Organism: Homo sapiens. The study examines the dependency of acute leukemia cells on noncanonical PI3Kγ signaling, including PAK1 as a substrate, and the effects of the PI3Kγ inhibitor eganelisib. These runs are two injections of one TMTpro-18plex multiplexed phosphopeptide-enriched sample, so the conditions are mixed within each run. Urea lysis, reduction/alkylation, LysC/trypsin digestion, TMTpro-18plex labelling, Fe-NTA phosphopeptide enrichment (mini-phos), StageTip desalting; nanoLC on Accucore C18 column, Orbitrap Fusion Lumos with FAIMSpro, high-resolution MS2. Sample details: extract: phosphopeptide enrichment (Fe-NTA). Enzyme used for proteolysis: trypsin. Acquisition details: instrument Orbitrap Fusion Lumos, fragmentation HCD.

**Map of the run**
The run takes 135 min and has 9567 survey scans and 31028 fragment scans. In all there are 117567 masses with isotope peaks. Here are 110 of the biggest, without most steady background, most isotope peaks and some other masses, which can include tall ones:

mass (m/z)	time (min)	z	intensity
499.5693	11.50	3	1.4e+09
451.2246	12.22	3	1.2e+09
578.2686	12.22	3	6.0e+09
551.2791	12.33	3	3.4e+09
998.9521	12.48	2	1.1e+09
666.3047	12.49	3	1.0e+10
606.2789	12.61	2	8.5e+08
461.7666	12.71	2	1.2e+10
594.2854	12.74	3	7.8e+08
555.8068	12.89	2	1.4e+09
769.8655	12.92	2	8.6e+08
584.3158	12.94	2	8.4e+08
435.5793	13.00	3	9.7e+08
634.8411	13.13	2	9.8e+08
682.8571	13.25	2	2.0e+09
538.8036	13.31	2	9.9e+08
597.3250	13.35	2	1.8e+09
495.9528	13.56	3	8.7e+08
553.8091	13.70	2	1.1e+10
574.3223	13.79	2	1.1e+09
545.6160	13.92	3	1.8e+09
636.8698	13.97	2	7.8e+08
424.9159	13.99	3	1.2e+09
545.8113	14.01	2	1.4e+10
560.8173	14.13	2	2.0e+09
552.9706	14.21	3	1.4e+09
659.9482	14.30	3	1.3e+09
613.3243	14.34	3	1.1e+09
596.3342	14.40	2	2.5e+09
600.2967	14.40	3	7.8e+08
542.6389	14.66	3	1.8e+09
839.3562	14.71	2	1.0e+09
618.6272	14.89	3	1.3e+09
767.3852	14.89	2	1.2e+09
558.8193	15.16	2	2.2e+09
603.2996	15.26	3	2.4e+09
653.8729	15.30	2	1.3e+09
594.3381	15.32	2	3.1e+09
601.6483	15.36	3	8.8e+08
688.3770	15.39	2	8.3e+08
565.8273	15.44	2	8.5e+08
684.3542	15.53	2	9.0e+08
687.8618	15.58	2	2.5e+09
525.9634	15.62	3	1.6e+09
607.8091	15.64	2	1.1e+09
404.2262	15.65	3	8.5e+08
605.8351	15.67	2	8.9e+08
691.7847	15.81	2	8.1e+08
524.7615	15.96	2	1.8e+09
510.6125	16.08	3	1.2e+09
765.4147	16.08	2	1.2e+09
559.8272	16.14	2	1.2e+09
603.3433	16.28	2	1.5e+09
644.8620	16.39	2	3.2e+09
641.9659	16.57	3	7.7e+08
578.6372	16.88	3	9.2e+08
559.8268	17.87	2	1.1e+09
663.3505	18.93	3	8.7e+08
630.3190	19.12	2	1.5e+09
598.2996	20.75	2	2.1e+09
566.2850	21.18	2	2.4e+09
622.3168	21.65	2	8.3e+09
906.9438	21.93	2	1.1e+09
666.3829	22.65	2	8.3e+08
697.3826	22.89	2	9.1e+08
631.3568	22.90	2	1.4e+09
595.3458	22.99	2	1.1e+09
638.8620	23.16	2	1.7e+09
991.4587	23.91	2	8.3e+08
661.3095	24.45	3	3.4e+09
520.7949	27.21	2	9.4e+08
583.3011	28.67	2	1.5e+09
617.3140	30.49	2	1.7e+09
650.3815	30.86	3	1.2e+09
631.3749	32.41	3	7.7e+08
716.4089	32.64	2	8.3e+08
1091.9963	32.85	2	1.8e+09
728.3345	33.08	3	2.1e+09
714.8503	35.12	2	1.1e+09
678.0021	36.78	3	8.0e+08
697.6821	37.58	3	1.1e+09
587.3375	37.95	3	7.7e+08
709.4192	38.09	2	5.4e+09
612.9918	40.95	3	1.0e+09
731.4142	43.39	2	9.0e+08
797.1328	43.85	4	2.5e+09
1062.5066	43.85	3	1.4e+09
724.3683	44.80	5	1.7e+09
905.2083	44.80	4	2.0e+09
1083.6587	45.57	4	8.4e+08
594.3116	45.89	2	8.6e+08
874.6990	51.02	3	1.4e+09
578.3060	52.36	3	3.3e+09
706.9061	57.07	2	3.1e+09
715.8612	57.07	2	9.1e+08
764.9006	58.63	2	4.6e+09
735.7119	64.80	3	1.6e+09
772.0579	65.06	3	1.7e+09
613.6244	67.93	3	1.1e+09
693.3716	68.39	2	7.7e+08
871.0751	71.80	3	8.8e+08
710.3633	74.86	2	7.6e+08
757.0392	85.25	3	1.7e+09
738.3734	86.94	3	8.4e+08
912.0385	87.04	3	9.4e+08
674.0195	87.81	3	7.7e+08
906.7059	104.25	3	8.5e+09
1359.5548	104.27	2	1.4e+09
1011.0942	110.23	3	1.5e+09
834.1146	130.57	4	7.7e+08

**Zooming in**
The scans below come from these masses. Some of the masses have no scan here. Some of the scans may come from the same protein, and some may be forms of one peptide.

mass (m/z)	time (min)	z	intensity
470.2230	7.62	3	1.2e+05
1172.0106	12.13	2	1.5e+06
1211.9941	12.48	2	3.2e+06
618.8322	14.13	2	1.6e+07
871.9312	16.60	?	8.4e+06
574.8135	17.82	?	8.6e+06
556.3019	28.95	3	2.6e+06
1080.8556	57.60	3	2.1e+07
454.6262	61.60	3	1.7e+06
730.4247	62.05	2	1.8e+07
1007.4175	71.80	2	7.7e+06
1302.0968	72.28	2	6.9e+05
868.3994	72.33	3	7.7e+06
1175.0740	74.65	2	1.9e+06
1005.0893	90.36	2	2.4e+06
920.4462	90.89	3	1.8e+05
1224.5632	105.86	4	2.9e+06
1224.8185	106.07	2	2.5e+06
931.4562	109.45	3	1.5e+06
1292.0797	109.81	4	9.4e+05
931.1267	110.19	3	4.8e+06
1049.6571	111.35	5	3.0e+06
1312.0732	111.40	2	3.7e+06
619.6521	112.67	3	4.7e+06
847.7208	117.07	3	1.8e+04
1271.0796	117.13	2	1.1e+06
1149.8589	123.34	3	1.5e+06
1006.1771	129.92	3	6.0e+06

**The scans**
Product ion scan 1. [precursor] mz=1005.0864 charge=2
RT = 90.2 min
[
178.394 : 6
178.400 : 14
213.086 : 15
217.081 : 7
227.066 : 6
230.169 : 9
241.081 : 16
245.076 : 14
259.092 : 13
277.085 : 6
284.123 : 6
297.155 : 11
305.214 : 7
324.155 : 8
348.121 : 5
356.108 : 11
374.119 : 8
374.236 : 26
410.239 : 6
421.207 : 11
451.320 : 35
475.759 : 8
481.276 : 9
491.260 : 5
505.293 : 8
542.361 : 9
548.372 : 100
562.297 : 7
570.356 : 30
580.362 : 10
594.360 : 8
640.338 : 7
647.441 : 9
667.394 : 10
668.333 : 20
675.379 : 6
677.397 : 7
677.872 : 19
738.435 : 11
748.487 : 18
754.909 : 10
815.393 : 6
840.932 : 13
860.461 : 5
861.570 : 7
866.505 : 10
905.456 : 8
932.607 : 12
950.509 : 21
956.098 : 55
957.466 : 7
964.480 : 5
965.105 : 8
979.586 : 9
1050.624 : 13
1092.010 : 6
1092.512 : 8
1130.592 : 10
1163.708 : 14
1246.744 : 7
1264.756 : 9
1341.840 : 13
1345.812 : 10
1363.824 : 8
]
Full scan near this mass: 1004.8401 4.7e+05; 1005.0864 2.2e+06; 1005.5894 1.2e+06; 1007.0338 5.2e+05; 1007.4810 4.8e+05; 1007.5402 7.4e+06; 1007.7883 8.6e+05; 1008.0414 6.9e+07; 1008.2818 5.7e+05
Likeliest peptide: [+304.2071]-S[+79.9663]PVPAQIAITVPK[+304.2071] [99%]
What each peak is: internal PAQ = 297.155, whole tag = 305.214, internal PAQI = 410.239, y1 = 451.320, internal PAQIA = 481.276, y2 = 548.372, b3-H3PO4 = 570.356, internal PAQIAI = 594.360, a3 = 640.338, y3 = 647.441, b3 = 668.333, y4 = 748.487, y5 = 861.570, b6-H3PO4 = 866.505, y6 = 932.607, prec-H3PO4 2+ = 956.098, b6 = 964.480, b7-H3PO4 = 979.586, b8-H3PO4 = 1050.624, b8-H2O = 1130.592, b9-H3PO4 = 1163.708, b10-H3PO4 = 1264.756, y10 = 1341.840, b11-H3PO4 = 1363.824

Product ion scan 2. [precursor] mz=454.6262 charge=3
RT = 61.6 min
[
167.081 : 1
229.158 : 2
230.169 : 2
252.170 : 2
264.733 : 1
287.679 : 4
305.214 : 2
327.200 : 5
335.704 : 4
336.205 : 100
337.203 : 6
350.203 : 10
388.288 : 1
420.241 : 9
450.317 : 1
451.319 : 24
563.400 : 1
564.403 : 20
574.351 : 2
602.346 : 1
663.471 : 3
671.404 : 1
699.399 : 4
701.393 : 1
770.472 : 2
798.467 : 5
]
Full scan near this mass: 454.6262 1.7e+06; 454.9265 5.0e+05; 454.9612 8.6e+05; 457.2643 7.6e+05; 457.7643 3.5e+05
Likeliest peptide: [+304.2071]-DIS[-18.0106]PVLK[+304.2071] [45%] or [+304.2071]-DLS[-18.0106]PVLK[+304.2071] [45%]
Leucine and isoleucine cannot be told apart here.
What each peak is, assuming the first: whole tag = 305.214, b1 = 420.241, y1 = 451.319, y2 = 564.403, a3 = 574.351, b3 = 602.346, y3 = 663.471, a4 = 671.404, b4 = 699.399, a5 = 770.472, b5 = 798.467

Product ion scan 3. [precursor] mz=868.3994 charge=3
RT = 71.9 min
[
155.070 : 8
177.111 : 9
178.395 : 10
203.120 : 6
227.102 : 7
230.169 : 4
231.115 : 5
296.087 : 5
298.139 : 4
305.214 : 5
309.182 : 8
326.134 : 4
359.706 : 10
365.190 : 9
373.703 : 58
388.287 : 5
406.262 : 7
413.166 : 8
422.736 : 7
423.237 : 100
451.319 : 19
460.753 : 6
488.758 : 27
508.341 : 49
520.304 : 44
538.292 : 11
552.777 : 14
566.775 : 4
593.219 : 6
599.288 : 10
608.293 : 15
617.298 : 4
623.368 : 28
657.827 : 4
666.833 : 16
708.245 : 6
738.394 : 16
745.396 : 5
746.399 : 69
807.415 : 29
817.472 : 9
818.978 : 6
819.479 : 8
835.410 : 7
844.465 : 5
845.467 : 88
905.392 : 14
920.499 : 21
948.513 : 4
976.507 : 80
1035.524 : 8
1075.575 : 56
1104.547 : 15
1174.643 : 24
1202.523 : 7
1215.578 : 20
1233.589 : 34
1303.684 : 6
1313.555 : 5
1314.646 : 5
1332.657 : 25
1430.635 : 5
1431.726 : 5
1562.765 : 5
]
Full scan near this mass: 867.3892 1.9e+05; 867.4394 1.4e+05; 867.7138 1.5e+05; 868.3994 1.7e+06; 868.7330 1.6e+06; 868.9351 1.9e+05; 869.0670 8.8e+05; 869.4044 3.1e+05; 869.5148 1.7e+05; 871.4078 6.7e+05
Likeliest peptide: [+304.2071]-TNPEVMVVES[+79.9663]DLS[+79.9663]DDGK[+304.2071] [99%]
What each peak is: internal VM-CO = 203.120, internal PE = 227.102, internal VM = 231.115, whole tag = 305.214, b1 = 406.262, y1 = 451.319, y6-H3PO4 2+ = 460.753, y2 = 508.341, b2 = 520.304, y3 = 623.368, y4 = 738.394, b4 = 746.399, y5-H3PO4 = 807.415, a5 = 817.472, b5 = 845.467, y5 = 905.392, y6-H3PO4 = 920.499, a6 = 948.513, b6 = 976.507, y7-H3PO4 = 1035.524, b7 = 1075.575, b8 = 1174.643, y8-H3PO4 = 1202.523, b9 = 1303.684, y10-H3PO4 = 1430.635

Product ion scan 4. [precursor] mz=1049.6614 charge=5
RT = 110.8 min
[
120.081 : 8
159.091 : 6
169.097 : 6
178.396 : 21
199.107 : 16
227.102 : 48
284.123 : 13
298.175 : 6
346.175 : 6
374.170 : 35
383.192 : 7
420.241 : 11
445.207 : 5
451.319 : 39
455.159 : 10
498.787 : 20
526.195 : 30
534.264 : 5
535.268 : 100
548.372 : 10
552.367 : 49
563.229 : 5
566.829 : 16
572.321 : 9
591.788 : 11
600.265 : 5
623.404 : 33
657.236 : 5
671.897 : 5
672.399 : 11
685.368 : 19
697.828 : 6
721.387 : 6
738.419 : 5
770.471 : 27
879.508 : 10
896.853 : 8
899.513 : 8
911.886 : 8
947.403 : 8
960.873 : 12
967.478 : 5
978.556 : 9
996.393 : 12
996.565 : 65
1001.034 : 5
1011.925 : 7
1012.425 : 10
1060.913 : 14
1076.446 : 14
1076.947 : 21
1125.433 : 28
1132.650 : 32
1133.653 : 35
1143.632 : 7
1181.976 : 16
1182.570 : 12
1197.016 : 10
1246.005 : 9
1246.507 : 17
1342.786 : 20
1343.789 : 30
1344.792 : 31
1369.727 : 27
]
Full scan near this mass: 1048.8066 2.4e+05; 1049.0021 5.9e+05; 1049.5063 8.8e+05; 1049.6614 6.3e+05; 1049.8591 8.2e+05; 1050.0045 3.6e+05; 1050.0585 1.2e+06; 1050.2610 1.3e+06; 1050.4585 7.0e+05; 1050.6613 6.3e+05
Likeliest peptide: [+304.2071]-DDPPTHSQPDS[+79.9663]DDEAEEIQWS[+79.9663]DDENTATLTAPEFPEFATK[+304.2071] [35%] or [+304.2071]-DDPPTHSQPDS[+79.9663]DDEAEEIQWSDDENT[+79.9663]ATLTAPEFPEFATK[+304.2071] [20%] or [+304.2071]-DDPPTHSQPDS[+79.9663]DDEAEEIQWSDDENTAT[+79.9663]LTAPEFPEFATK[+304.2071] [20%] or [+304.2071]-DDPPTHSQPDS[+79.9663]DDEAEEIQWSDDENTATLT[+79.9663]APEFPEFATK[+304.2071] [15%]
Too few site-determining ions to place the modification firmly.
What each peak is, assuming the first: F immonium = 120.081, W immonium = 159.091, internal AP = 169.097, internal PT = 199.107, internal PE = 227.102, internal PEF = 374.170, b1 = 420.241, internal APEF = 445.207, y1 = 451.319, y6 2+ = 498.787, b2 = 535.268, y2 = 552.367, y7 2+ = 572.321, b8 2+ = 591.788, internal PEFPE = 600.265, y3 = 623.404, y9 2+ = 685.368, b10 2+ = 697.828, y4 = 770.471, y5 = 899.513, b14-H3PO4 2+ = 911.886, b15-H3PO4 2+ = 947.403, b14 2+ = 960.873, b6 = 967.478, y6-H2O = 978.556, b15 2+ = 996.393, y6 = 996.565, b16-H3PO4 2+ = 1011.925, b16-H3PO4 2+ 13C = 1012.425, b16 2+ = 1060.913, b17-H3PO4 2+ = 1076.446, b17-H3PO4 2+ 13C = 1076.947, b17 2+ = 1125.433, y7 = 1143.632, b18 2+ = 1181.976, b8 = 1182.570, b19-H3PO4 2+ = 1197.016, b19 2+ = 1246.005, b19 2+ 13C = 1246.507, y9 = 1369.727

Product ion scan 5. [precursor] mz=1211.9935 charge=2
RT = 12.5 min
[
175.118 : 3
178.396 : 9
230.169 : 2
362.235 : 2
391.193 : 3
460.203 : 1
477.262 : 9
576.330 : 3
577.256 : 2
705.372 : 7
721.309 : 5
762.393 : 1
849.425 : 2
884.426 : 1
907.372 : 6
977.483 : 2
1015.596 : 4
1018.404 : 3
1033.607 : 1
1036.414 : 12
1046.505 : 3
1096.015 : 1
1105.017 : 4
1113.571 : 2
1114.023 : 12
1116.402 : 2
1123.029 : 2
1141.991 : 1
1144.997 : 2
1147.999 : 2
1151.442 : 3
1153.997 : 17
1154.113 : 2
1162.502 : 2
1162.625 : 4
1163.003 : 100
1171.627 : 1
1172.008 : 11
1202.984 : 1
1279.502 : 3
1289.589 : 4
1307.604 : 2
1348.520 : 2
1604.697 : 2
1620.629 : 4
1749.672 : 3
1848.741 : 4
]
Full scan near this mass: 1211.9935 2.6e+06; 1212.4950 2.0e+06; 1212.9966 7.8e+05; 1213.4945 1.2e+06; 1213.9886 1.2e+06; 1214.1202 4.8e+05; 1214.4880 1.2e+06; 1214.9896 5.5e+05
Likeliest peptide: [+304.2071]-GDVEGSQS[+79.9663]QDEGEGSGESER [99%]
What each peak is: y1 = 175.118, b1 = 362.235, y3 = 391.193, b2 = 477.262, b3 = 576.330, y5 = 577.256, b4 = 705.372, y7 = 721.309, b5 = 762.393, b6 = 849.425, y9 = 907.372, b7 = 977.483, y10-H2O = 1018.404, y10 = 1036.414, b8-H3PO4 = 1046.505, y11 = 1151.442, prec-H3PO4 2+ = 1163.003, prec-H2O 2+ = 1202.984, y12 = 1279.502, b10-H3PO4 = 1289.589, y13-H3PO4 = 1348.520, b13-H3PO4 = 1604.697, y16-H3PO4 = 1620.629, y17-H3PO4 = 1749.672, y18-H3PO4 = 1848.741

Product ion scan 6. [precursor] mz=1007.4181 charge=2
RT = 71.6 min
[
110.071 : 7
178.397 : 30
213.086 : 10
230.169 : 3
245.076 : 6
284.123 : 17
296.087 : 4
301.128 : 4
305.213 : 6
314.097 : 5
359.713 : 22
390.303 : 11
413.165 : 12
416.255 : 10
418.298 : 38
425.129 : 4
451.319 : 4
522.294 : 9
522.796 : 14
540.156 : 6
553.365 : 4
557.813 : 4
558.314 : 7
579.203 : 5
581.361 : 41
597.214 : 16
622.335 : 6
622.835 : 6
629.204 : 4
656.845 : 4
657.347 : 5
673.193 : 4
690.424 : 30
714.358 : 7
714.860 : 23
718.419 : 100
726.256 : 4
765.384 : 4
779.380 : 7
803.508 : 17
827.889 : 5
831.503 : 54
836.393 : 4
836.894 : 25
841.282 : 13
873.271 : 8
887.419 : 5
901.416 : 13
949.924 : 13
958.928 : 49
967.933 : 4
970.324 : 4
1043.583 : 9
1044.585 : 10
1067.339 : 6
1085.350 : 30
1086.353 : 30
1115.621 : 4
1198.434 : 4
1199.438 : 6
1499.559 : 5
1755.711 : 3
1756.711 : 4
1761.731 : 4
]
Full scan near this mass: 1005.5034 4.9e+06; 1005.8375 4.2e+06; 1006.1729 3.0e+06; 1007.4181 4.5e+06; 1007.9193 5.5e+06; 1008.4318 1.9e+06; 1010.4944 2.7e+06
Likeliest peptide: no peptide assigned

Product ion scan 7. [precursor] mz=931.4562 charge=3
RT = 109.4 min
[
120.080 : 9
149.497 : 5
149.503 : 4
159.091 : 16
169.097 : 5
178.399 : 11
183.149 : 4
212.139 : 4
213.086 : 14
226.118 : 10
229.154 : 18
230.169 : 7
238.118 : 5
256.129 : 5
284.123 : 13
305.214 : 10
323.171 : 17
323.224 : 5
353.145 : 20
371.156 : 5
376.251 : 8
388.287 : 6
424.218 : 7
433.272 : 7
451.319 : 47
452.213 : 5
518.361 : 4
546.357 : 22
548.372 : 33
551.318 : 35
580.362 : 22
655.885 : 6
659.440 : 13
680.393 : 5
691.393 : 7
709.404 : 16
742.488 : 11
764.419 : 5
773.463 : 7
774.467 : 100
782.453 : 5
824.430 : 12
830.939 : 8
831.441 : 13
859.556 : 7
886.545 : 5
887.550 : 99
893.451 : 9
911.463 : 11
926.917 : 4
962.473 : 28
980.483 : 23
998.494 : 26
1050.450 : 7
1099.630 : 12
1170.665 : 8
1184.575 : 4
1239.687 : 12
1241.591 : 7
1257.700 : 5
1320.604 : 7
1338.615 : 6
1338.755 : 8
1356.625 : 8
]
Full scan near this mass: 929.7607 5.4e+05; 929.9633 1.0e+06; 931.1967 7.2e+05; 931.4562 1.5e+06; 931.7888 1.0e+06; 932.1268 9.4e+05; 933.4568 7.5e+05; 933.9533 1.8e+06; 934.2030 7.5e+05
Likeliest peptide: [+304.2071]-AGLLDLPDAS[+79.9663]VNGWSSDEEK[+304.2071] picked at isotope +1 [50%] or [+304.2071]-AGLLDLPDASVN[+0.9840]GWS[+79.9663]SDEEK[+304.2071] [35%]
What each peak is, assuming the first: W immonium = 159.091, internal PD = 213.086, internal PDA = 284.123, whole tag = 305.214, b1 = 376.251, b2 = 433.272, y1 = 451.319, a3 = 518.361, b3 = 546.357, y2 = 580.362, b4 = 659.440, y3-H2O = 691.393, y3 = 709.404, b5 = 774.467, y4 = 824.430, a6 = 859.556, b6 = 887.550, y5-H2O = 893.451, y5 = 911.463, y6-H2O = 980.483, y6 = 998.494, b8 = 1099.630, b9 = 1170.665, y7 = 1184.575, b10-H3PO4 = 1239.687, y8 = 1241.591, y9-NH3 = 1338.615, b11-H3PO4 = 1338.755

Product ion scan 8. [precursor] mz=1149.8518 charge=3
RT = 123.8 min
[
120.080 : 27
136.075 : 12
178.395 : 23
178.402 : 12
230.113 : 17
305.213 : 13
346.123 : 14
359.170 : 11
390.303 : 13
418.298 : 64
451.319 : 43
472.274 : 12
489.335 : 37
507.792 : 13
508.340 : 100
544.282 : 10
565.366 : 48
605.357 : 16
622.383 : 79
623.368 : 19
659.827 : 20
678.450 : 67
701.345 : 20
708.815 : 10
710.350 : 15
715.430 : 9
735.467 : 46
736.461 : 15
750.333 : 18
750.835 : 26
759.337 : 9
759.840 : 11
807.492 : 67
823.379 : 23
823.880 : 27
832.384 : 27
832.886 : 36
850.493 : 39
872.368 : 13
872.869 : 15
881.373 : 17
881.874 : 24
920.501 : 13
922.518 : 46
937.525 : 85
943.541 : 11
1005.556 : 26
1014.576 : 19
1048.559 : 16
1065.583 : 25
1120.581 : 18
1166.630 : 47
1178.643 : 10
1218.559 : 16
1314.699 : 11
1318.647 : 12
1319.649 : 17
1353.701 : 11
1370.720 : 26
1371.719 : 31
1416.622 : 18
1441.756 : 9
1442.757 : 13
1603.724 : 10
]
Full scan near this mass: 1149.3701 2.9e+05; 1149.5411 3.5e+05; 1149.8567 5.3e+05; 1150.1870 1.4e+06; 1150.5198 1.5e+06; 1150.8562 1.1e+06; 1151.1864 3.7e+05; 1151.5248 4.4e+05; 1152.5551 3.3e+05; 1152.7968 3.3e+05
Likeliest peptide: [+304.2071]-IFIEDT[+79.9663]DS[+79.9663]ETEDFAGFTQSDLNGK[+304.2071] [95%]
What each peak is: F immonium = 120.080, internal TQ = 230.113, whole tag = 305.213, internal TED = 346.123, a1 = 390.303, b1 = 418.298, y1 = 451.319, y2 = 508.340, b2 = 565.366, y3-NH3 = 605.357, y3 = 622.383, b3 = 678.450, y4 = 735.467, b4 = 807.492, y5 = 850.493, y6-NH3 = 920.501, b5 = 922.518, y6 = 937.525, b6-H3PO4 = 1005.556, y7-NH3 = 1048.559, y7 = 1065.583, b7-H3PO4 = 1120.581, y8 = 1166.630, b7 = 1218.559, y10-NH3 = 1353.701, y10 = 1370.720, y10 13C = 1371.719, b9-H3PO4 = 1416.622, y11 = 1441.756, y11 13C = 1442.757

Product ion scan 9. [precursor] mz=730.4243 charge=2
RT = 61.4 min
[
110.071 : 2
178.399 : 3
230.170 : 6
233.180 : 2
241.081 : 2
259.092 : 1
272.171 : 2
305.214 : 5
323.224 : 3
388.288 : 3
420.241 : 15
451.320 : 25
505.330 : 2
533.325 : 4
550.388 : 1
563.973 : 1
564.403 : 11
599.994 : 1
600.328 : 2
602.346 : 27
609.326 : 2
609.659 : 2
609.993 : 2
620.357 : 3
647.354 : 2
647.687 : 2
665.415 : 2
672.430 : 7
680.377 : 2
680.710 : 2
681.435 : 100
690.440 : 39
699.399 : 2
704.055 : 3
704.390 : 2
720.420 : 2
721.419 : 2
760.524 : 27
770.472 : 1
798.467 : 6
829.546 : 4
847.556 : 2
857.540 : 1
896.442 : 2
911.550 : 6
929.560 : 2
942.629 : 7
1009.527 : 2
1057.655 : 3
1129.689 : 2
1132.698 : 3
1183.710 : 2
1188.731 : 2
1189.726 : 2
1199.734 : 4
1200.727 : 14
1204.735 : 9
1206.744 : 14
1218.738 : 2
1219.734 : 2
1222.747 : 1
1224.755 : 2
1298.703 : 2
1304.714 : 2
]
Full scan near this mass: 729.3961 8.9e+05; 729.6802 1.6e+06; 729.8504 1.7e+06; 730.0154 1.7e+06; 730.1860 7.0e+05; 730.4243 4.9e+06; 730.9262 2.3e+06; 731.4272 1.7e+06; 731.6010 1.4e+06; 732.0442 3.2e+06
Likeliest peptide: [+304.2071]-DIS[+79.9663]PVLK[+304.2071] [90%] or [+304.2071]-DLS[+79.9663]PVLK[+304.2071] [5%]
Leucine and isoleucine cannot be told apart here.
What each peak is, assuming the first: whole tag = 305.214, b1 = 420.241, y1 = 451.320, a2 = 505.330, b2 = 533.325, y2 = 564.403, b3-H3PO4 = 602.346, prec-H3PO4 2+ = 681.435, b4-H3PO4 = 699.399, prec-H2O 2+ = 721.419, y4 = 760.524, b5-H3PO4 = 798.467, y5-H3PO4 = 829.546, b5 = 896.442, b6-H3PO4 = 911.550, y6-H3PO4 = 942.629, b6 = 1009.527

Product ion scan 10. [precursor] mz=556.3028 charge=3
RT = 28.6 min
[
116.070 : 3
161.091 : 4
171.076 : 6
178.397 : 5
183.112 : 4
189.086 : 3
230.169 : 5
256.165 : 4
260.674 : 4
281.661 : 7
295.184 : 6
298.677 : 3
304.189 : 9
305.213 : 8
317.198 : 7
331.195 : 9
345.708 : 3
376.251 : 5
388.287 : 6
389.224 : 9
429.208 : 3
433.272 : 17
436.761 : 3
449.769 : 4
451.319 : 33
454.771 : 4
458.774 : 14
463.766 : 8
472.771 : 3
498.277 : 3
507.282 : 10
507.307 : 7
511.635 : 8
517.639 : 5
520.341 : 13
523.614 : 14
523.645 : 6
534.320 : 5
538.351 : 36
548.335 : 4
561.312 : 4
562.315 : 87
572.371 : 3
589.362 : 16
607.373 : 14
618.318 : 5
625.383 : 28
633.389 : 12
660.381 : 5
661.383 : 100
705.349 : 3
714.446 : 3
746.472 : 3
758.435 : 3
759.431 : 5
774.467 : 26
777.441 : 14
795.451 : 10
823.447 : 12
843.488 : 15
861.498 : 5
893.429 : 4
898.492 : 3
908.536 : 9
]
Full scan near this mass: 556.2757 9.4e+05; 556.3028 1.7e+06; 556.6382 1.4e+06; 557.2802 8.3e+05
Likeliest peptide: [+304.2071]-QEVISTSS[+79.9663]K[+304.2071] [65%] or [+304.2071]-QEVISTS[+79.9663]SK[+304.2071] [25%]
Too few site-determining ions to place the modification firmly.
What each peak is, assuming the first: internal ST-CO = 161.091, internal ST-H2O = 171.076, internal ST = 189.086, y2-H3PO4 2+ = 260.674, y3-H3PO4 2+ = 304.189, whole tag = 305.213, b1 = 433.272, y1 = 451.319, y6-H3PO4 2+ = 454.771, y2-H3PO4 = 520.341, prec-H3PO4 3+ = 523.645, a2 = 534.320, b2 = 562.315, y3-H3PO4 = 607.373, y2 = 618.318, a3 = 633.389, b3 = 661.383, y3 = 705.349, a4 = 746.472, b4 = 774.467, y5-H3PO4 = 795.451, b5-H2O = 843.488, b5 = 861.498, y5 = 893.429, y6-H3PO4 = 908.536

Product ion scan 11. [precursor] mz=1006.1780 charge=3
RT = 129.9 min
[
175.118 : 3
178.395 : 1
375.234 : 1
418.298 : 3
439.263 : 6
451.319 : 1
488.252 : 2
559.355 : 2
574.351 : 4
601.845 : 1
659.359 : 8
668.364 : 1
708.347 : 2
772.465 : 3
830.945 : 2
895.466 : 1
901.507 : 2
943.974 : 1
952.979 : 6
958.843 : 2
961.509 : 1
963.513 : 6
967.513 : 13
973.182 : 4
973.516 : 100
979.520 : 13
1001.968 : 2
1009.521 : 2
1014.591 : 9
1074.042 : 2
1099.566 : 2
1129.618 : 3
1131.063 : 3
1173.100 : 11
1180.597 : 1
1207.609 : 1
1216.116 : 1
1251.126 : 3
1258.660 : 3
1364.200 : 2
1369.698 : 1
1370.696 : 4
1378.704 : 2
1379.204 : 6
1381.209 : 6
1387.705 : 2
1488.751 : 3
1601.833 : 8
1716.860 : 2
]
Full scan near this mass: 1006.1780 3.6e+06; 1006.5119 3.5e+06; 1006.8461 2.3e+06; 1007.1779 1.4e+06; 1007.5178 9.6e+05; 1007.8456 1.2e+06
Likeliest peptide: [+304.2071]-ISS[+79.9663]FRPVEDITEEDLENVAITVR [90%] or [+304.2071]-IS[+79.9663]SFRPVEDITEEDLENVAITVR [10%]
Too few site-determining ions to place the modification firmly.
What each peak is, assuming the first: y1 = 175.118, y3 = 375.234, b1 = 418.298, b5-H3PO4 2+ = 439.263, b5 2+ = 488.252, y5 = 559.355, b3-H3PO4 = 574.351, b8-H3PO4 2+ = 601.845, b9-H3PO4 2+ = 659.359, b9 2+ = 708.347, y7 = 772.465, b12-H3PO4 2+ = 830.945, b13-H3PO4 2+ = 895.466, y8 = 901.507, b14-H3PO4 2+ = 952.979, prec-H3PO4 3+ = 973.516, b14 2+ = 1001.968, b15-H3PO4 2+ = 1009.521, y9 = 1014.591, b16-H3PO4 2+ = 1074.042, y19 2+ = 1099.566, y10 = 1129.618, b17-H3PO4 2+ = 1131.063, y20 2+ = 1173.100, b18-H3PO4 2+ = 1180.597, y21-H3PO4 2+ = 1207.609, b19-H3PO4 2+ = 1216.116, y22-H3PO4 2+ = 1251.126, y11 = 1258.660, y12-H2O = 1369.698, y12 = 1387.705, y13 = 1488.751, y14 = 1601.833, y15 = 1716.860

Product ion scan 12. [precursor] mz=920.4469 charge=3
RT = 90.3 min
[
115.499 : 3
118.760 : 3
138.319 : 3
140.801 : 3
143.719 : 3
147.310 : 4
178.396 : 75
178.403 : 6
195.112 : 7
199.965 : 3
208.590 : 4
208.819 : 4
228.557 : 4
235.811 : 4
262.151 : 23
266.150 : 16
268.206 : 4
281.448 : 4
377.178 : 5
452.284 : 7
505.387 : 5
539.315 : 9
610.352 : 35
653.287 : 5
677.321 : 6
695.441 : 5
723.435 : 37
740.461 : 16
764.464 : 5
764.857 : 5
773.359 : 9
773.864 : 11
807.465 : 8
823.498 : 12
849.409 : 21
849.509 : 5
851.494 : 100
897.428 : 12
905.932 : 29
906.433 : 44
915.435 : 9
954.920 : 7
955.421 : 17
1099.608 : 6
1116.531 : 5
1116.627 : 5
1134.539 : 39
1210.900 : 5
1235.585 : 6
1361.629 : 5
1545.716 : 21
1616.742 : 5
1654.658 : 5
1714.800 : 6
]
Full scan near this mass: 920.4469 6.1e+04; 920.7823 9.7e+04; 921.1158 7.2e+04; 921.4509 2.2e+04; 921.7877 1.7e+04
Likeliest peptide: [+304.2071]-FSALQPPAPSGS[+79.9663]TPSTPVEFDSR [65%] or [+304.2071]-FSALQPPAPS[+79.9663]GSTPSTPVEFDSR [20%] or [+304.2071]-FSALQPPAPSGST[+79.9663]PSTPVEFDSR [10%]
Too few site-determining ions to place the modification firmly.
What each peak is, assuming the first: internal PP = 195.112, y2 = 262.151, internal PPA = 266.150, y3 = 377.178, b1 = 452.284, b2 = 539.315, b3 = 610.352, y5 = 653.287, a4 = 695.441, b4 = 723.435, y15-H3PO4 2+ = 773.359, y15-H3PO4 2+ 13C = 773.864, a5 = 823.498, y7 = 849.409, b5 = 851.494, y18-H3PO4 2+ = 905.932, y18-H3PO4 2+ 13C = 906.433, y18 2+ = 954.920, b8-NH3 = 1099.608, y10-H2O = 1116.531, b8 = 1116.627, y10 = 1134.539, y11 = 1235.585, y13-H3PO4 = 1361.629, y15-H3PO4 = 1545.716, y16-H3PO4 = 1616.742

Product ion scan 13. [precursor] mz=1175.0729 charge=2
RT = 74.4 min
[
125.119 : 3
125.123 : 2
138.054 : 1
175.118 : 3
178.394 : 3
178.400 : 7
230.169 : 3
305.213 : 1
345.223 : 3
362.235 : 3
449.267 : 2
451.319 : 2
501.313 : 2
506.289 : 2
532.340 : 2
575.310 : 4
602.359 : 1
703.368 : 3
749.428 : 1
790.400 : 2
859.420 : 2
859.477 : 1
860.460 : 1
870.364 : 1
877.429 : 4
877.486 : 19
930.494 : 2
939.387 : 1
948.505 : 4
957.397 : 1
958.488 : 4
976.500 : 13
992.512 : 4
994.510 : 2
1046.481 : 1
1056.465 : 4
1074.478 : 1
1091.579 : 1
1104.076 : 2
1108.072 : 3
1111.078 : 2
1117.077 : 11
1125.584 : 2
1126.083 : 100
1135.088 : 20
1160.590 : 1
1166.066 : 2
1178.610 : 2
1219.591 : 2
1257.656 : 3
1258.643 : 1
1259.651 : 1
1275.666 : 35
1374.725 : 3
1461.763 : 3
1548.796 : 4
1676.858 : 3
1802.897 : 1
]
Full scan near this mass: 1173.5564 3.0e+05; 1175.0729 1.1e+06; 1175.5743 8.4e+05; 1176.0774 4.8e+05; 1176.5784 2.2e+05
Likeliest peptide: [+304.2071]-GSGS[+79.9663]QSSVPSVDQFTGVGIR [99%]
What each peak is: y1 = 175.118, whole tag = 305.213, y3 = 345.223, b1 = 362.235, b2 = 449.267, y5 = 501.313, b3 = 506.289, b4-H3PO4 = 575.310, y6 = 602.359, b5-H3PO4 = 703.368, y7 = 749.428, b6-H3PO4 = 790.400, y8-H2O = 859.477, y8-NH3 = 860.460, b6-H2O = 870.364, b7-H3PO4 = 877.429, y8 = 877.486, b7-H2O = 957.397, b8-H3PO4 = 976.500, y9 = 992.512, a8 = 1046.481, b8-H2O = 1056.465, b8 = 1074.478, y10 = 1091.579, prec-H3PO4 2+ = 1126.083, b10-H3PO4 = 1160.590, prec-H2O 2+ = 1166.066, y11 = 1178.610, y12-H2O = 1257.656, y12-NH3 = 1258.643, b11-H3PO4 = 1259.651, y12 = 1275.666, y13 = 1374.725, y14 = 1461.763, y15 = 1548.796, y16 = 1676.858, y18-H3PO4 = 1802.897

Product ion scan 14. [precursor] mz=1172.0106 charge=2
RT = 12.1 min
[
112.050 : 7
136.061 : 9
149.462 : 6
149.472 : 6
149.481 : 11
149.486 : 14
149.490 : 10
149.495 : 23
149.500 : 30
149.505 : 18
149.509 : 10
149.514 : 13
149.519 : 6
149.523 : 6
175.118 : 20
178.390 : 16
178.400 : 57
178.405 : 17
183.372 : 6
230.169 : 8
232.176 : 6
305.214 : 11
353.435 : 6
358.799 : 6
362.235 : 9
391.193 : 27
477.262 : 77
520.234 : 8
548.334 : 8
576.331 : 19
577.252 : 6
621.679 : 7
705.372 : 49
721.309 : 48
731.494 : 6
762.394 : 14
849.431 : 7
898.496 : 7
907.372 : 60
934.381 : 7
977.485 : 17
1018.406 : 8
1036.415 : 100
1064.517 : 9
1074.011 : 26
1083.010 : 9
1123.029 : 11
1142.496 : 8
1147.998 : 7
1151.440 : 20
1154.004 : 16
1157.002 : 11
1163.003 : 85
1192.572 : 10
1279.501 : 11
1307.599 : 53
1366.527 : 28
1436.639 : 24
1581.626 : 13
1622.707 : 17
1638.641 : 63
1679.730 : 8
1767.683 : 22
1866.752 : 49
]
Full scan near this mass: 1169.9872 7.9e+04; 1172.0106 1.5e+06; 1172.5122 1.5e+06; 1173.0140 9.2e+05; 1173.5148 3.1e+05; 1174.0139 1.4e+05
Relative to scan 5, the neutral mass is about 79.97 Da lighter. The peaks in common include that scan's y1, y3, y5, y7, y9, y10, y11 and y12.
Likeliest peptide: [+304.2071]-GDVEGSQSQDEGEGSGESER [99%]
What each peak is: y1 = 175.118, whole tag = 305.214, b1 = 362.235, y3 = 391.193, b2 = 477.262, y4 = 520.234, a3 = 548.334, b3 = 576.331, y5 = 577.252, b4 = 705.372, y7 = 721.309, b5 = 762.394, b6 = 849.431, y9 = 907.372, b7 = 977.485, y10-H2O = 1018.406, y10 = 1036.415, b8 = 1064.517, y11 = 1151.440, prec-H2O 2+ = 1163.003, b9 = 1192.572, y12 = 1279.501, b10 = 1307.599, y13 = 1366.527, b11 = 1436.639, y15 = 1581.626, b13 = 1622.707, y16 = 1638.641, b14 = 1679.730, y17 = 1767.683, y18 = 1866.752

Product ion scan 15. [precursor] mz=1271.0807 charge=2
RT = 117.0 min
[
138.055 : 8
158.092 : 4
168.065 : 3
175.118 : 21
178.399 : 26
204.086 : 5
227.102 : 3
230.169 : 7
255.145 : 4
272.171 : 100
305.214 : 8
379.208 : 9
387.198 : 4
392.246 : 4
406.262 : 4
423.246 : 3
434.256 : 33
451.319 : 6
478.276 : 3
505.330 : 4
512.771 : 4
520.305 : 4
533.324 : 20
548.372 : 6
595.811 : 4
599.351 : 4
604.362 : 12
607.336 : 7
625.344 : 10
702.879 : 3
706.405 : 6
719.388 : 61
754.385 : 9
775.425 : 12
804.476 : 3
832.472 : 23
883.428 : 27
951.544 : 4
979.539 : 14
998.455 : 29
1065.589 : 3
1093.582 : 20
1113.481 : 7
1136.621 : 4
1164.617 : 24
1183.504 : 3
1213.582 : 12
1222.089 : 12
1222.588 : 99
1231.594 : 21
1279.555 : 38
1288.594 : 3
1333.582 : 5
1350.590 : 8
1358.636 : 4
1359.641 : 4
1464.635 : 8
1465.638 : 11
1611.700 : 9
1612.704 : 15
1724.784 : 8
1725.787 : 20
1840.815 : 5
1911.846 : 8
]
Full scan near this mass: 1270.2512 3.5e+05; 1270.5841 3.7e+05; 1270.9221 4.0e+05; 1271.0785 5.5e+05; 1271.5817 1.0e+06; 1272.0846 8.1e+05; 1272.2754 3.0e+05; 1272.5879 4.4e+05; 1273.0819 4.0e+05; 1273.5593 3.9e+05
Likeliest peptide: [+304.2071]-EVADIFNAPS[+79.9663]DDEEFVGFR [99%]
What each peak is: y1-NH3 = 158.092, y1 = 175.118, whole tag = 305.214, y3 = 379.208, a1 = 406.262, b1 = 434.256, y4 = 478.276, a2 = 505.330, b2 = 533.324, b3 = 604.362, y5 = 625.344, b4 = 719.388, y6 = 754.385, a5 = 804.476, b5 = 832.472, y7 = 883.428, a6 = 951.544, b6 = 979.539, y8 = 998.455, a7 = 1065.589, b7 = 1093.582, y9 = 1113.481, a8 = 1136.621, b8 = 1164.617, prec-H3PO4 2+ = 1222.089, y11-H3PO4 = 1279.555, y12-H3PO4 = 1350.590, y13-H3PO4 = 1464.635, y13-H3PO4 13C = 1465.638, y14-H3PO4 = 1611.700, y14-H3PO4 13C = 1612.704, y15-H3PO4 = 1724.784

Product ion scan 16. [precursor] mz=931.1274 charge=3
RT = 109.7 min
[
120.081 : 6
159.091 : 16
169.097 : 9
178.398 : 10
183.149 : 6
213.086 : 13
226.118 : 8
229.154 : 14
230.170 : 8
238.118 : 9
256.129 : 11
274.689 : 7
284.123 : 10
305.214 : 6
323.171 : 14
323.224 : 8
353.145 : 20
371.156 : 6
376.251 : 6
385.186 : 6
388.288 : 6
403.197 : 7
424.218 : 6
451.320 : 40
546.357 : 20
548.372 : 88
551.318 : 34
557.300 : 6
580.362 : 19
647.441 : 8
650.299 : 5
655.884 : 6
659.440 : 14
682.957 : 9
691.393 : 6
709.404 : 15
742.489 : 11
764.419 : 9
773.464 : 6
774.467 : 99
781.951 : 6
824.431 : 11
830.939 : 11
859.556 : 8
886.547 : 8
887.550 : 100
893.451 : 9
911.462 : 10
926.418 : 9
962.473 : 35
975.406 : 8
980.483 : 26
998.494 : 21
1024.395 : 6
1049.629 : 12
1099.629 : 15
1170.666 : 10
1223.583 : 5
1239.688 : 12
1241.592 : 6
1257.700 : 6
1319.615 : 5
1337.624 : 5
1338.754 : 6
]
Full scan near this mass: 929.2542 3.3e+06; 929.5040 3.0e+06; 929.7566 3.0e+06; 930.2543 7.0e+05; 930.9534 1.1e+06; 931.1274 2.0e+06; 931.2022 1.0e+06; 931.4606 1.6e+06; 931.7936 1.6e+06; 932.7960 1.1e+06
Likeliest peptide: [+304.2071]-AGLLDLPDASVNGWS[+79.9663]SDEEK[+304.2071] [65%] or [+304.2071]-AGLLDLPDASVNGWSS[+79.9663]DEEK[+304.2071] [20%] or [+304.2071]-AGLLDLPDAS[+79.9663]VNGWSSDEEK[+304.2071] [10%]
Too few site-determining ions to place the modification firmly.
What each peak is, assuming the first: W immonium = 159.091, internal PD = 213.086, internal PDA = 284.123, whole tag = 305.214, internal PDAS = 371.156, b1 = 376.251, y1 = 451.320, b3 = 546.357, y2 = 580.362, b4 = 659.440, y3-H2O = 691.393, y3 = 709.404, b5 = 774.467, y4 = 824.431, a6 = 859.556, b6 = 887.550, y5-H2O = 893.451, y5 = 911.462, y6-H3PO4 = 980.483, b8 = 1099.629, b9 = 1170.666, y8-H3PO4 = 1223.583, b10-H2O = 1239.688, b10 = 1257.700, y9-H3PO4 = 1337.624, b11-H2O = 1338.754

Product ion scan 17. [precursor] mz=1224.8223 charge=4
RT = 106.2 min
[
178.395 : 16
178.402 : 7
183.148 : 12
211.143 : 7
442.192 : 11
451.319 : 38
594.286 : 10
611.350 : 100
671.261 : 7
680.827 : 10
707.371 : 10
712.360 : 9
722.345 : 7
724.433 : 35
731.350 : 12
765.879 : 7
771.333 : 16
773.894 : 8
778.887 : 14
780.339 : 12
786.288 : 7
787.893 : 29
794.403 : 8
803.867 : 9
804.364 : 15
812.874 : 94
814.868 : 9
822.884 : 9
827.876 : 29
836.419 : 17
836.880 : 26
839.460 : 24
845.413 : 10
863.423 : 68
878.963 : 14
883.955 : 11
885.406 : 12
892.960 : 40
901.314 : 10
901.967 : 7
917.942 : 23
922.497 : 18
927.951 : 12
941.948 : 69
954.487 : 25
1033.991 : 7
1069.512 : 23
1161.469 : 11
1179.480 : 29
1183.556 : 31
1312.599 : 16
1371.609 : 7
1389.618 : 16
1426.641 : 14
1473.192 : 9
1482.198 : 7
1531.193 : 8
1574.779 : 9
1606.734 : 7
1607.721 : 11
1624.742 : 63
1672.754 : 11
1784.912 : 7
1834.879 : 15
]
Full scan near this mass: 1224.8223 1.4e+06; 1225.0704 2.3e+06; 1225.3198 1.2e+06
Likeliest peptide: [+304.2071]-C[+57.0215]ELSS[+79.9663]PREDTIPIPSLTSC[+57.0215]TETSDPLPTNENDDDIC[+57.0215]K[+304.2071] picked at isotope +1 [98%]
What each peak is: internal IP-CO = 183.148, internal IP = 211.143, internal PTNE = 442.192, y1 = 451.319, b2 = 594.286, y2 = 611.350, internal PTNEND = 671.261, b9-H3PO4 2+ = 680.827, b3 = 707.371, internal PREDTI = 712.360, y3 = 724.433, b10-H3PO4 2+ = 731.350, b10-H2O 2+ = 771.333, b10 2+ = 780.339, b11-H3PO4 2+ = 787.893, b4 = 794.403, y11-H2O 2+ = 803.867, y11-NH3 2+ = 804.364, y11 2+ = 812.874, b11-H2O 2+ = 827.876, b12-H3PO4 2+ = 836.419, b11 2+ = 836.880, y4 = 839.460, b5-H3PO4 = 863.423, b12 2+ = 885.406, b13-H3PO4 2+ = 892.960, y13 2+ = 917.942, b13 2+ = 941.948, y5 = 954.487, b15 2+ = 1033.991, y6 = 1069.512, y7 = 1183.556, y8 = 1312.599, y9 = 1426.641, b24-H3PO4 2+ = 1482.198, b24 2+ = 1531.193, b11-H3PO4 = 1574.779, y11-H2O = 1606.734, y11-NH3 = 1607.721, y11 = 1624.742, b11 = 1672.754, b13-H3PO4 = 1784.912, y13 = 1834.879

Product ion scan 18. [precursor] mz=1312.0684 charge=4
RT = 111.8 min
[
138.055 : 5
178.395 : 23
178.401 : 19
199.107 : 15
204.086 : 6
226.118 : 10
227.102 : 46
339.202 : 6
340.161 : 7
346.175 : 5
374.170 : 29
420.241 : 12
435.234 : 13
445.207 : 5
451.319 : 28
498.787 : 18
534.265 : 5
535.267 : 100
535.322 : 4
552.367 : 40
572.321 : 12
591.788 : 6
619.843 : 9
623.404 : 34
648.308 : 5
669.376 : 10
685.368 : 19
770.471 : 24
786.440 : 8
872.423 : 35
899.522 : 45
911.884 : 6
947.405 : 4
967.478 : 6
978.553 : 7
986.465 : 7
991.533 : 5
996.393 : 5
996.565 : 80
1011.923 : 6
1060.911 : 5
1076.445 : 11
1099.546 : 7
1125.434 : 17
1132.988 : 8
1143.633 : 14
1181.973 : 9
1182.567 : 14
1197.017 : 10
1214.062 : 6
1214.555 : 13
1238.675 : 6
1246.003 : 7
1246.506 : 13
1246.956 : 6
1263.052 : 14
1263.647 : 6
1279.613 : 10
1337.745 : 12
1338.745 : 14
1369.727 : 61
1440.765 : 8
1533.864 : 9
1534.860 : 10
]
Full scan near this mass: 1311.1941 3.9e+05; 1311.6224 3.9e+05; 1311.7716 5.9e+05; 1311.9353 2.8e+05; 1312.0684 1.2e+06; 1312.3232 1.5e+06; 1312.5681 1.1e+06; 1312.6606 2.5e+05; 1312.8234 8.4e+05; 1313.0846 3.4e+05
Likeliest peptide: [+304.2071]-DDPPTHSQPDS[+79.9663]DDEAEEIQWS[+79.9663]DDENTATLTAPEFPEFATK[+304.2071] picked at isotope +1 [40%] or [+304.2071]-DDPPTHSQPDS[+79.9663]DDEAEEIQWSDDENT[+79.9663]ATLTAPEFPEFATK[+304.2071] picked at isotope +1 [25%] or [+304.2071]-DDPPTHSQPDS[+79.9663]DDEAEEIQWSDDENTAT[+79.9663]LTAPEFPEFATK[+304.2071] picked at isotope +1 [20%] or [+304.2071]-DDPPTHSQPDS[+79.9663]DDEAEEIQWSDDENTATLT[+79.9663]APEFPEFATK[+304.2071] picked at isotope +1 [10%]
Too few site-determining ions to place the modification firmly.
What each peak is, assuming the first: internal PT = 199.107, internal QP = 226.118, internal PE = 227.102, internal PEF = 374.170, b1 = 420.241, internal APEF = 445.207, y1 = 451.319, y6 2+ = 498.787, b2 = 535.267, y2 = 552.367, y7 2+ = 572.321, b8 2+ = 591.788, y3 = 623.404, internal PPTHSQ = 648.308, y9 2+ = 685.368, y4 = 770.471, y5 = 899.522, b14-H3PO4 2+ = 911.884, b15-H3PO4 2+ = 947.405, b6 = 967.478, y6-H2O = 978.553, b15 2+ = 996.393, y6 = 996.565, b16-H3PO4 2+ = 1011.923, b16 2+ = 1060.911, b17-H3PO4 2+ = 1076.445, b17 2+ = 1125.434, b18-H3PO4 2+ = 1132.988, y7 = 1143.633, b18 2+ = 1181.973, b8 = 1182.567, b19-H3PO4 2+ = 1197.017, b19 2+ = 1246.003, b19 2+ 13C = 1246.506, b9 = 1279.613, y9 = 1369.727, y10 = 1440.765

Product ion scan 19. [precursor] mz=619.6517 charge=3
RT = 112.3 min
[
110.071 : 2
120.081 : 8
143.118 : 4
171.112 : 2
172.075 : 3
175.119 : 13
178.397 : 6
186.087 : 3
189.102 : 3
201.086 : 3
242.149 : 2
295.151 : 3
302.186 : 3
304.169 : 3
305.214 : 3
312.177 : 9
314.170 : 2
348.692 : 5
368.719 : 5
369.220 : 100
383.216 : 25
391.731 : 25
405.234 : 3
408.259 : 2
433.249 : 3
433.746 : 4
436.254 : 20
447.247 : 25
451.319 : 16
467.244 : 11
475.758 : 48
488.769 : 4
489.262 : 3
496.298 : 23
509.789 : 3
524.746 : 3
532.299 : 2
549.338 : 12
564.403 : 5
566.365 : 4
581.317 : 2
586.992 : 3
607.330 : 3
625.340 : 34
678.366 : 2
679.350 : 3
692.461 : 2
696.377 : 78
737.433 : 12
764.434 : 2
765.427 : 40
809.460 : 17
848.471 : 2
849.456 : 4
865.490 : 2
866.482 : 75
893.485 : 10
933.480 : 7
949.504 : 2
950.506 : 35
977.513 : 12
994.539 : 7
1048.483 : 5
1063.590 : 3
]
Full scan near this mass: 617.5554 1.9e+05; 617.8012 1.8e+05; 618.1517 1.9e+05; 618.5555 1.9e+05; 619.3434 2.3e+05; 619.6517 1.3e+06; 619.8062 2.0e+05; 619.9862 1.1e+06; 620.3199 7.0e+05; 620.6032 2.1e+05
Likeliest peptide: [+304.2071]-MLS[+79.9663]FQGLAELAHR [99%]
What each peak is: H immonium = 110.071, F immonium = 120.081, internal GL-CO = 143.118, internal GL = 171.112, y1 = 175.119, internal QG = 186.087, internal AE = 201.086, internal GLA = 242.149, y2-NH3 = 295.151, y5-H2O 2+ = 304.169, whole tag = 305.214, y2 = 312.177, internal LAE = 314.170, y6 2+ = 348.692, y3 = 383.216, y7 2+ = 405.234, a1 = 408.259, y8 2+ = 433.746, b1 = 436.254, y9-H2O 2+ = 488.769, y9-NH3 2+ = 489.262, y4 = 496.298, b2 = 549.338, prec-H3PO4 3+ = 586.992, y5-H2O = 607.330, y5 = 625.340, y6-H2O = 678.366, y6-NH3 = 679.350, y6 = 696.377, b4-H3PO4 = 765.427, y7 = 809.460, y8-H2O = 848.471, y8-NH3 = 849.456, y8 = 866.482, b5-H3PO4 = 893.485, b6-H3PO4 = 950.506, y9-NH3 = 977.513, y9 = 994.539, b6 = 1048.483, b7-H3PO4 = 1063.590

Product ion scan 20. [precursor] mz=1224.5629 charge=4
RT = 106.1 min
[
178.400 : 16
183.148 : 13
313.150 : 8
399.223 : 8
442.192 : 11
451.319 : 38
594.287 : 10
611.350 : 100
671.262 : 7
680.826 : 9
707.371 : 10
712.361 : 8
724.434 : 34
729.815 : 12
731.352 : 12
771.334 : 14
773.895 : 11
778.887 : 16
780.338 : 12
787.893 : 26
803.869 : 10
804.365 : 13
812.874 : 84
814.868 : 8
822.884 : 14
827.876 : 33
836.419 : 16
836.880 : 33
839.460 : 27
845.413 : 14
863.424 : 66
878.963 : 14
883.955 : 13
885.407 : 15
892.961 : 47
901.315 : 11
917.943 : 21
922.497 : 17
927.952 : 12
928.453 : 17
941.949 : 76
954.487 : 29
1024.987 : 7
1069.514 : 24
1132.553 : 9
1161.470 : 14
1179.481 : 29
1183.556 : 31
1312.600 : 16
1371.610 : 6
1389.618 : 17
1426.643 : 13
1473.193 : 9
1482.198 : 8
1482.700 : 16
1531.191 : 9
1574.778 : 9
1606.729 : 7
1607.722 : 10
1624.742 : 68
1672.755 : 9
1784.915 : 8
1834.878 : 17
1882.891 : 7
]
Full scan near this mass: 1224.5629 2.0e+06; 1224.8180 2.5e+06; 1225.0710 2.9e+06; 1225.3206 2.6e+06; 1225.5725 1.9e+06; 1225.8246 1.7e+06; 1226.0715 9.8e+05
Likeliest peptide: [+304.2071]-C[+57.0215]ELSS[+79.9663]PREDTIPIPSLTSC[+57.0215]TETSDPLPTNENDDDIC[+57.0215]K[+304.2071] [80%] or [+304.2071]-C[+57.0215]ELS[+79.9663]SPREDTIPIPSLTSC[+57.0215]TETSDPLPTNENDDDIC[+57.0215]K[+304.2071] [20%]
Too few site-determining ions to place the modification firmly.
What each peak is, assuming the first: internal PTN = 313.150, internal PSLT = 399.223, internal PTNE = 442.192, y1 = 451.319, b2 = 594.287, y2 = 611.350, internal PTNEND = 671.262, b9-H3PO4 2+ = 680.826, b3 = 707.371, internal PREDTI = 712.361, y3 = 724.434, b9 2+ = 729.815, b10-H3PO4 2+ = 731.352, b10-H2O 2+ = 771.334, b10 2+ = 780.338, b11-H3PO4 2+ = 787.893, y11-H2O 2+ = 803.869, y11-NH3 2+ = 804.365, y11 2+ = 812.874, b11-H2O 2+ = 827.876, b12-H3PO4 2+ = 836.419, b11 2+ = 836.880, y4 = 839.460, b5-H3PO4 = 863.424, b12 2+ = 885.407, b13-H3PO4 2+ = 892.961, y13 2+ = 917.943, b13 2+ = 941.949, y5 = 954.487, b15-H2O 2+ = 1024.987, y6 = 1069.514, b17-NH3 2+ = 1132.553, y7 = 1183.556, y8 = 1312.600, y9 = 1426.643, b24-H3PO4 2+ = 1482.198, b24-H3PO4 2+ 13C = 1482.700, b24 2+ = 1531.191, b11-H3PO4 = 1574.778, y11-H2O = 1606.729, y11-NH3 = 1607.722, y11 = 1624.742, b11 = 1672.755, b13-H3PO4 = 1784.915, y13 = 1834.878, b13 = 1882.891

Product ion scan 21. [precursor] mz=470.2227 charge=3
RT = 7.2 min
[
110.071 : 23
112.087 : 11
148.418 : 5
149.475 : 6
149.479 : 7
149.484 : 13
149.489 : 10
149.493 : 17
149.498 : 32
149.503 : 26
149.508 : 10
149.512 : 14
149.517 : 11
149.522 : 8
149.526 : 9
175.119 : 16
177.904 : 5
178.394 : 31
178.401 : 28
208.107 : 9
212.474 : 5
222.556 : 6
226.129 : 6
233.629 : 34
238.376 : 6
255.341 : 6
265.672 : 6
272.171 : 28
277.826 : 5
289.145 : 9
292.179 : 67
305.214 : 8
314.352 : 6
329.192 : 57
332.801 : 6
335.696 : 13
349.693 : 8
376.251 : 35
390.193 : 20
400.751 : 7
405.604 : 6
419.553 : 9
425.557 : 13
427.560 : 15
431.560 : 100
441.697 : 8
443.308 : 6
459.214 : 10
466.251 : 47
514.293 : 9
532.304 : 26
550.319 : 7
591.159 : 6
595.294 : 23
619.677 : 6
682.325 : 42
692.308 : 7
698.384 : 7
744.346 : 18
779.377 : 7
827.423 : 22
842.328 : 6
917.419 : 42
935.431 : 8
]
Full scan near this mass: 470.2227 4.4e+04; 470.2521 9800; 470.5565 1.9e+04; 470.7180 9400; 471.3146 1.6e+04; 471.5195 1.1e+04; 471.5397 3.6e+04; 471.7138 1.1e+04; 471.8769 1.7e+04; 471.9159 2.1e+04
Likeliest peptide: [+304.2071]-ASS[+79.9663]PSEHGPR [85%] or [+304.2071]-AS[+79.9663]SPSEHGPR [10%]
Too few site-determining ions to place the modification firmly.
What each peak is, assuming the first: H immonium = 110.071, R-NH3 immonium = 112.087, y1 = 175.119, y4 2+ = 233.629, y2 = 272.171, y5-H2O 2+ = 289.145, whole tag = 305.214, y3 = 329.192, b1 = 376.251, y7 2+ = 390.193, y4 = 466.251, b3-H3PO4 = 532.304, y5 = 595.294, y6 = 682.325, y7 = 779.377, y9-H3PO4 = 935.431

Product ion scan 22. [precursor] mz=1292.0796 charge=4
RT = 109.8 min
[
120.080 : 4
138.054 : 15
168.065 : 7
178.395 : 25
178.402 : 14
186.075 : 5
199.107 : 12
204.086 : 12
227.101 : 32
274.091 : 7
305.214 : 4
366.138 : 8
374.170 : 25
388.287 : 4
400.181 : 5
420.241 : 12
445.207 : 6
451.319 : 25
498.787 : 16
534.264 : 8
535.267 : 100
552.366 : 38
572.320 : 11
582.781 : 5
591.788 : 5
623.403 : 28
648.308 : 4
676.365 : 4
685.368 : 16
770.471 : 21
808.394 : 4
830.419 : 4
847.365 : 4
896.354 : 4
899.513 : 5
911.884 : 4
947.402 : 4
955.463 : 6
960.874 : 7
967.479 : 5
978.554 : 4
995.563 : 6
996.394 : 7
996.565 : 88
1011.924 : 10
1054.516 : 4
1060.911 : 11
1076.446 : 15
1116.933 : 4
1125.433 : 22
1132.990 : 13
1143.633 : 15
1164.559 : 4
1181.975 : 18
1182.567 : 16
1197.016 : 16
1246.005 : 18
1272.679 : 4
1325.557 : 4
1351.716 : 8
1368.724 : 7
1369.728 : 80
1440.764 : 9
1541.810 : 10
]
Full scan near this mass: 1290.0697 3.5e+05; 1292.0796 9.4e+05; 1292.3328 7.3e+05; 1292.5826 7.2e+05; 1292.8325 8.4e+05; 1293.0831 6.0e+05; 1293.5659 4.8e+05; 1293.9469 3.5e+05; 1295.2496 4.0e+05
Likeliest peptide: [+304.2071]-DDPPTHSQPDS[+79.9663]DDEAEEIQWSDDENTATLTAPEFPEFATK[+304.2071] picked at isotope +1 [95%]
What each peak is: F immonium = 120.080, internal PT = 199.107, internal PE = 227.101, whole tag = 305.214, internal PEF = 374.170, b1 = 420.241, internal APEF = 445.207, y1 = 451.319, y6 2+ = 498.787, b2 = 535.267, y2 = 552.366, y7 2+ = 572.320, b8-H2O 2+ = 582.781, b8 2+ = 591.788, y3 = 623.403, internal PPTHSQ = 648.308, y9-H2O 2+ = 676.365, y9 2+ = 685.368, y4 = 770.471, b5 = 830.419, b13-H3PO4 2+ = 847.365, b13 2+ = 896.354, y5 = 899.513, b14-H3PO4 2+ = 911.884, b15-H3PO4 2+ = 947.402, b14 2+ = 960.874, b6 = 967.479, y6-H2O = 978.554, b15 2+ = 996.394, y6 = 996.565, b16-H3PO4 2+ = 1011.924, b7 = 1054.516, b16 2+ = 1060.911, b17-H3PO4 2+ = 1076.446, b17 2+ = 1125.433, b18-H3PO4 2+ = 1132.990, y7 = 1143.633, b8-H2O = 1164.559, b18 2+ = 1181.975, b8 = 1182.567, b19-H3PO4 2+ = 1197.016, b19 2+ = 1246.005, y8 = 1272.679, y9-H2O = 1351.716, y9 = 1369.728, y10 = 1440.764, y11 = 1541.810

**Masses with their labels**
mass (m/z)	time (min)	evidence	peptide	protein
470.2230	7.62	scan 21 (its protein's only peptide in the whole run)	[+304.2071]-ASS[+79.9663]PSEHGPR (site uncertain)	TREX1 (rests on one peptide)
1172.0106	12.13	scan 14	[+304.2071]-GDVEGSQSQDEGEGSGESER	SMC3
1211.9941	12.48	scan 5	[+304.2071]-GDVEGSQS[+79.9663]QDEGEGSGESER	SMC3
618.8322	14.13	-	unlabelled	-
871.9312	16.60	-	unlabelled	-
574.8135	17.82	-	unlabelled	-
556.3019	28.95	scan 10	[+304.2071]-QEVISTSS[+79.9663]K[+304.2071] (site uncertain)	RACK1
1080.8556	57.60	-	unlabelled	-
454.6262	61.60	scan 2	[+304.2071]-DIS[-18.0106]PVLK[+304.2071] (I or L uncertain)	APRT (or a close relative)
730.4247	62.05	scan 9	[+304.2071]-DIS[+79.9663]PVLK[+304.2071]	APRT (or a close relative)
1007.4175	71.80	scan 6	unlabelled	-
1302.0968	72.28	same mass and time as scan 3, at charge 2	[+304.2071]-TNPEVMVVES[+79.9663]DLS[+79.9663]DDGK[+304.2071]	CDCA7L
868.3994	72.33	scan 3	[+304.2071]-TNPEVMVVES[+79.9663]DLS[+79.9663]DDGK[+304.2071]	CDCA7L
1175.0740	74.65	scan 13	[+304.2071]-GSGS[+79.9663]QSSVPSVDQFTGVGIR	SMC3
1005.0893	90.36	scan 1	[+304.2071]-S[+79.9663]PVPAQIAITVPK[+304.2071]	EIF4G3
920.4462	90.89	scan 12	[+304.2071]-FSALQPPAPSGS[+79.9663]TPSTPVEFDSR (site uncertain)	EIF4G3
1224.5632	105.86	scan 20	[+304.2071]-C[+57.0215]ELSS[+79.9663]PREDTIPIPSLTSC[+57.0215]TETSDPLPTNENDDDIC[+57.0215]K[+304.2071] (site uncertain)	EIF4G3
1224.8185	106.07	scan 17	[+304.2071]-C[+57.0215]ELSS[+79.9663]PREDTIPIPSLTSC[+57.0215]TETSDPLPTNENDDDIC[+57.0215]K[+304.2071] picked at isotope +1	EIF4G3
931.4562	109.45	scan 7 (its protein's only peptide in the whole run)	[+304.2071]-AGLLDLPDAS[+79.9663]VNGWSSDEEK[+304.2071] picked at isotope +1 (modification uncertain)	TCIRG1 (rests on one peptide)
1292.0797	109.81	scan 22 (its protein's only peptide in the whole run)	[+304.2071]-DDPPTHSQPDS[+79.9663]DDEAEEIQWSDDENTATLTAPEFPEFATK[+304.2071] picked at isotope +1	CDC123 (rests on one peptide)
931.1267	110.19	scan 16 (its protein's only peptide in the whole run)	[+304.2071]-AGLLDLPDASVNGWS[+79.9663]SDEEK[+304.2071] (site uncertain)	TCIRG1 (rests on one peptide)
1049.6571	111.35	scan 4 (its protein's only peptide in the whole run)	[+304.2071]-DDPPTHSQPDS[+79.9663]DDEAEEIQWS[+79.9663]DDENTATLTAPEFPEFATK[+304.2071] (site uncertain)	CDC123 (rests on one peptide)
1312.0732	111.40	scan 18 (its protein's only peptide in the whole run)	[+304.2071]-DDPPTHSQPDS[+79.9663]DDEAEEIQWS[+79.9663]DDENTATLTAPEFPEFATK[+304.2071] picked at isotope +1 (site uncertain)	CDC123 (rests on one peptide)
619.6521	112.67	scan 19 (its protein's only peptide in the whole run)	[+304.2071]-MLS[+79.9663]FQGLAELAHR	OGT (rests on one peptide)
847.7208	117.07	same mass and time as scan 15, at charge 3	[+304.2071]-EVADIFNAPS[+79.9663]DDEEFVGFR	CDCA7L
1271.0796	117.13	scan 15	[+304.2071]-EVADIFNAPS[+79.9663]DDEEFVGFR	CDCA7L
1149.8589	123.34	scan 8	[+304.2071]-IFIEDT[+79.9663]DS[+79.9663]ETEDFAGFTQSDLNGK[+304.2071]	CDCA7L
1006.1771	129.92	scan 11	[+304.2071]-ISS[+79.9663]FRPVEDITEEDLENVAITVR (site uncertain)	CDCA7L

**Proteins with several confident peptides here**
- Scans 1, 12, 17 and 20: 3 peptides of Eukaryotic translation initiation factor 4 gamma 3 (EIF4G3, O43432). These scans cover residues 301-337, 495-507 and 1101-1123 of its 1585 residues.
- Scans 3, 8, 11 and 15: 4 peptides of Cell division cycle-associated 7-like protein (CDCA7L, Q96GN5). These scans cover residues 12-30, 72-112 and 319-341 of its 454 residues.
- Scans 5, 13 and 14: 2 peptides of Structural maintenance of chromosomes protein 3 (SMC3, Q9UQE7). These scans cover residues 1060-1099 of its 1217 residues.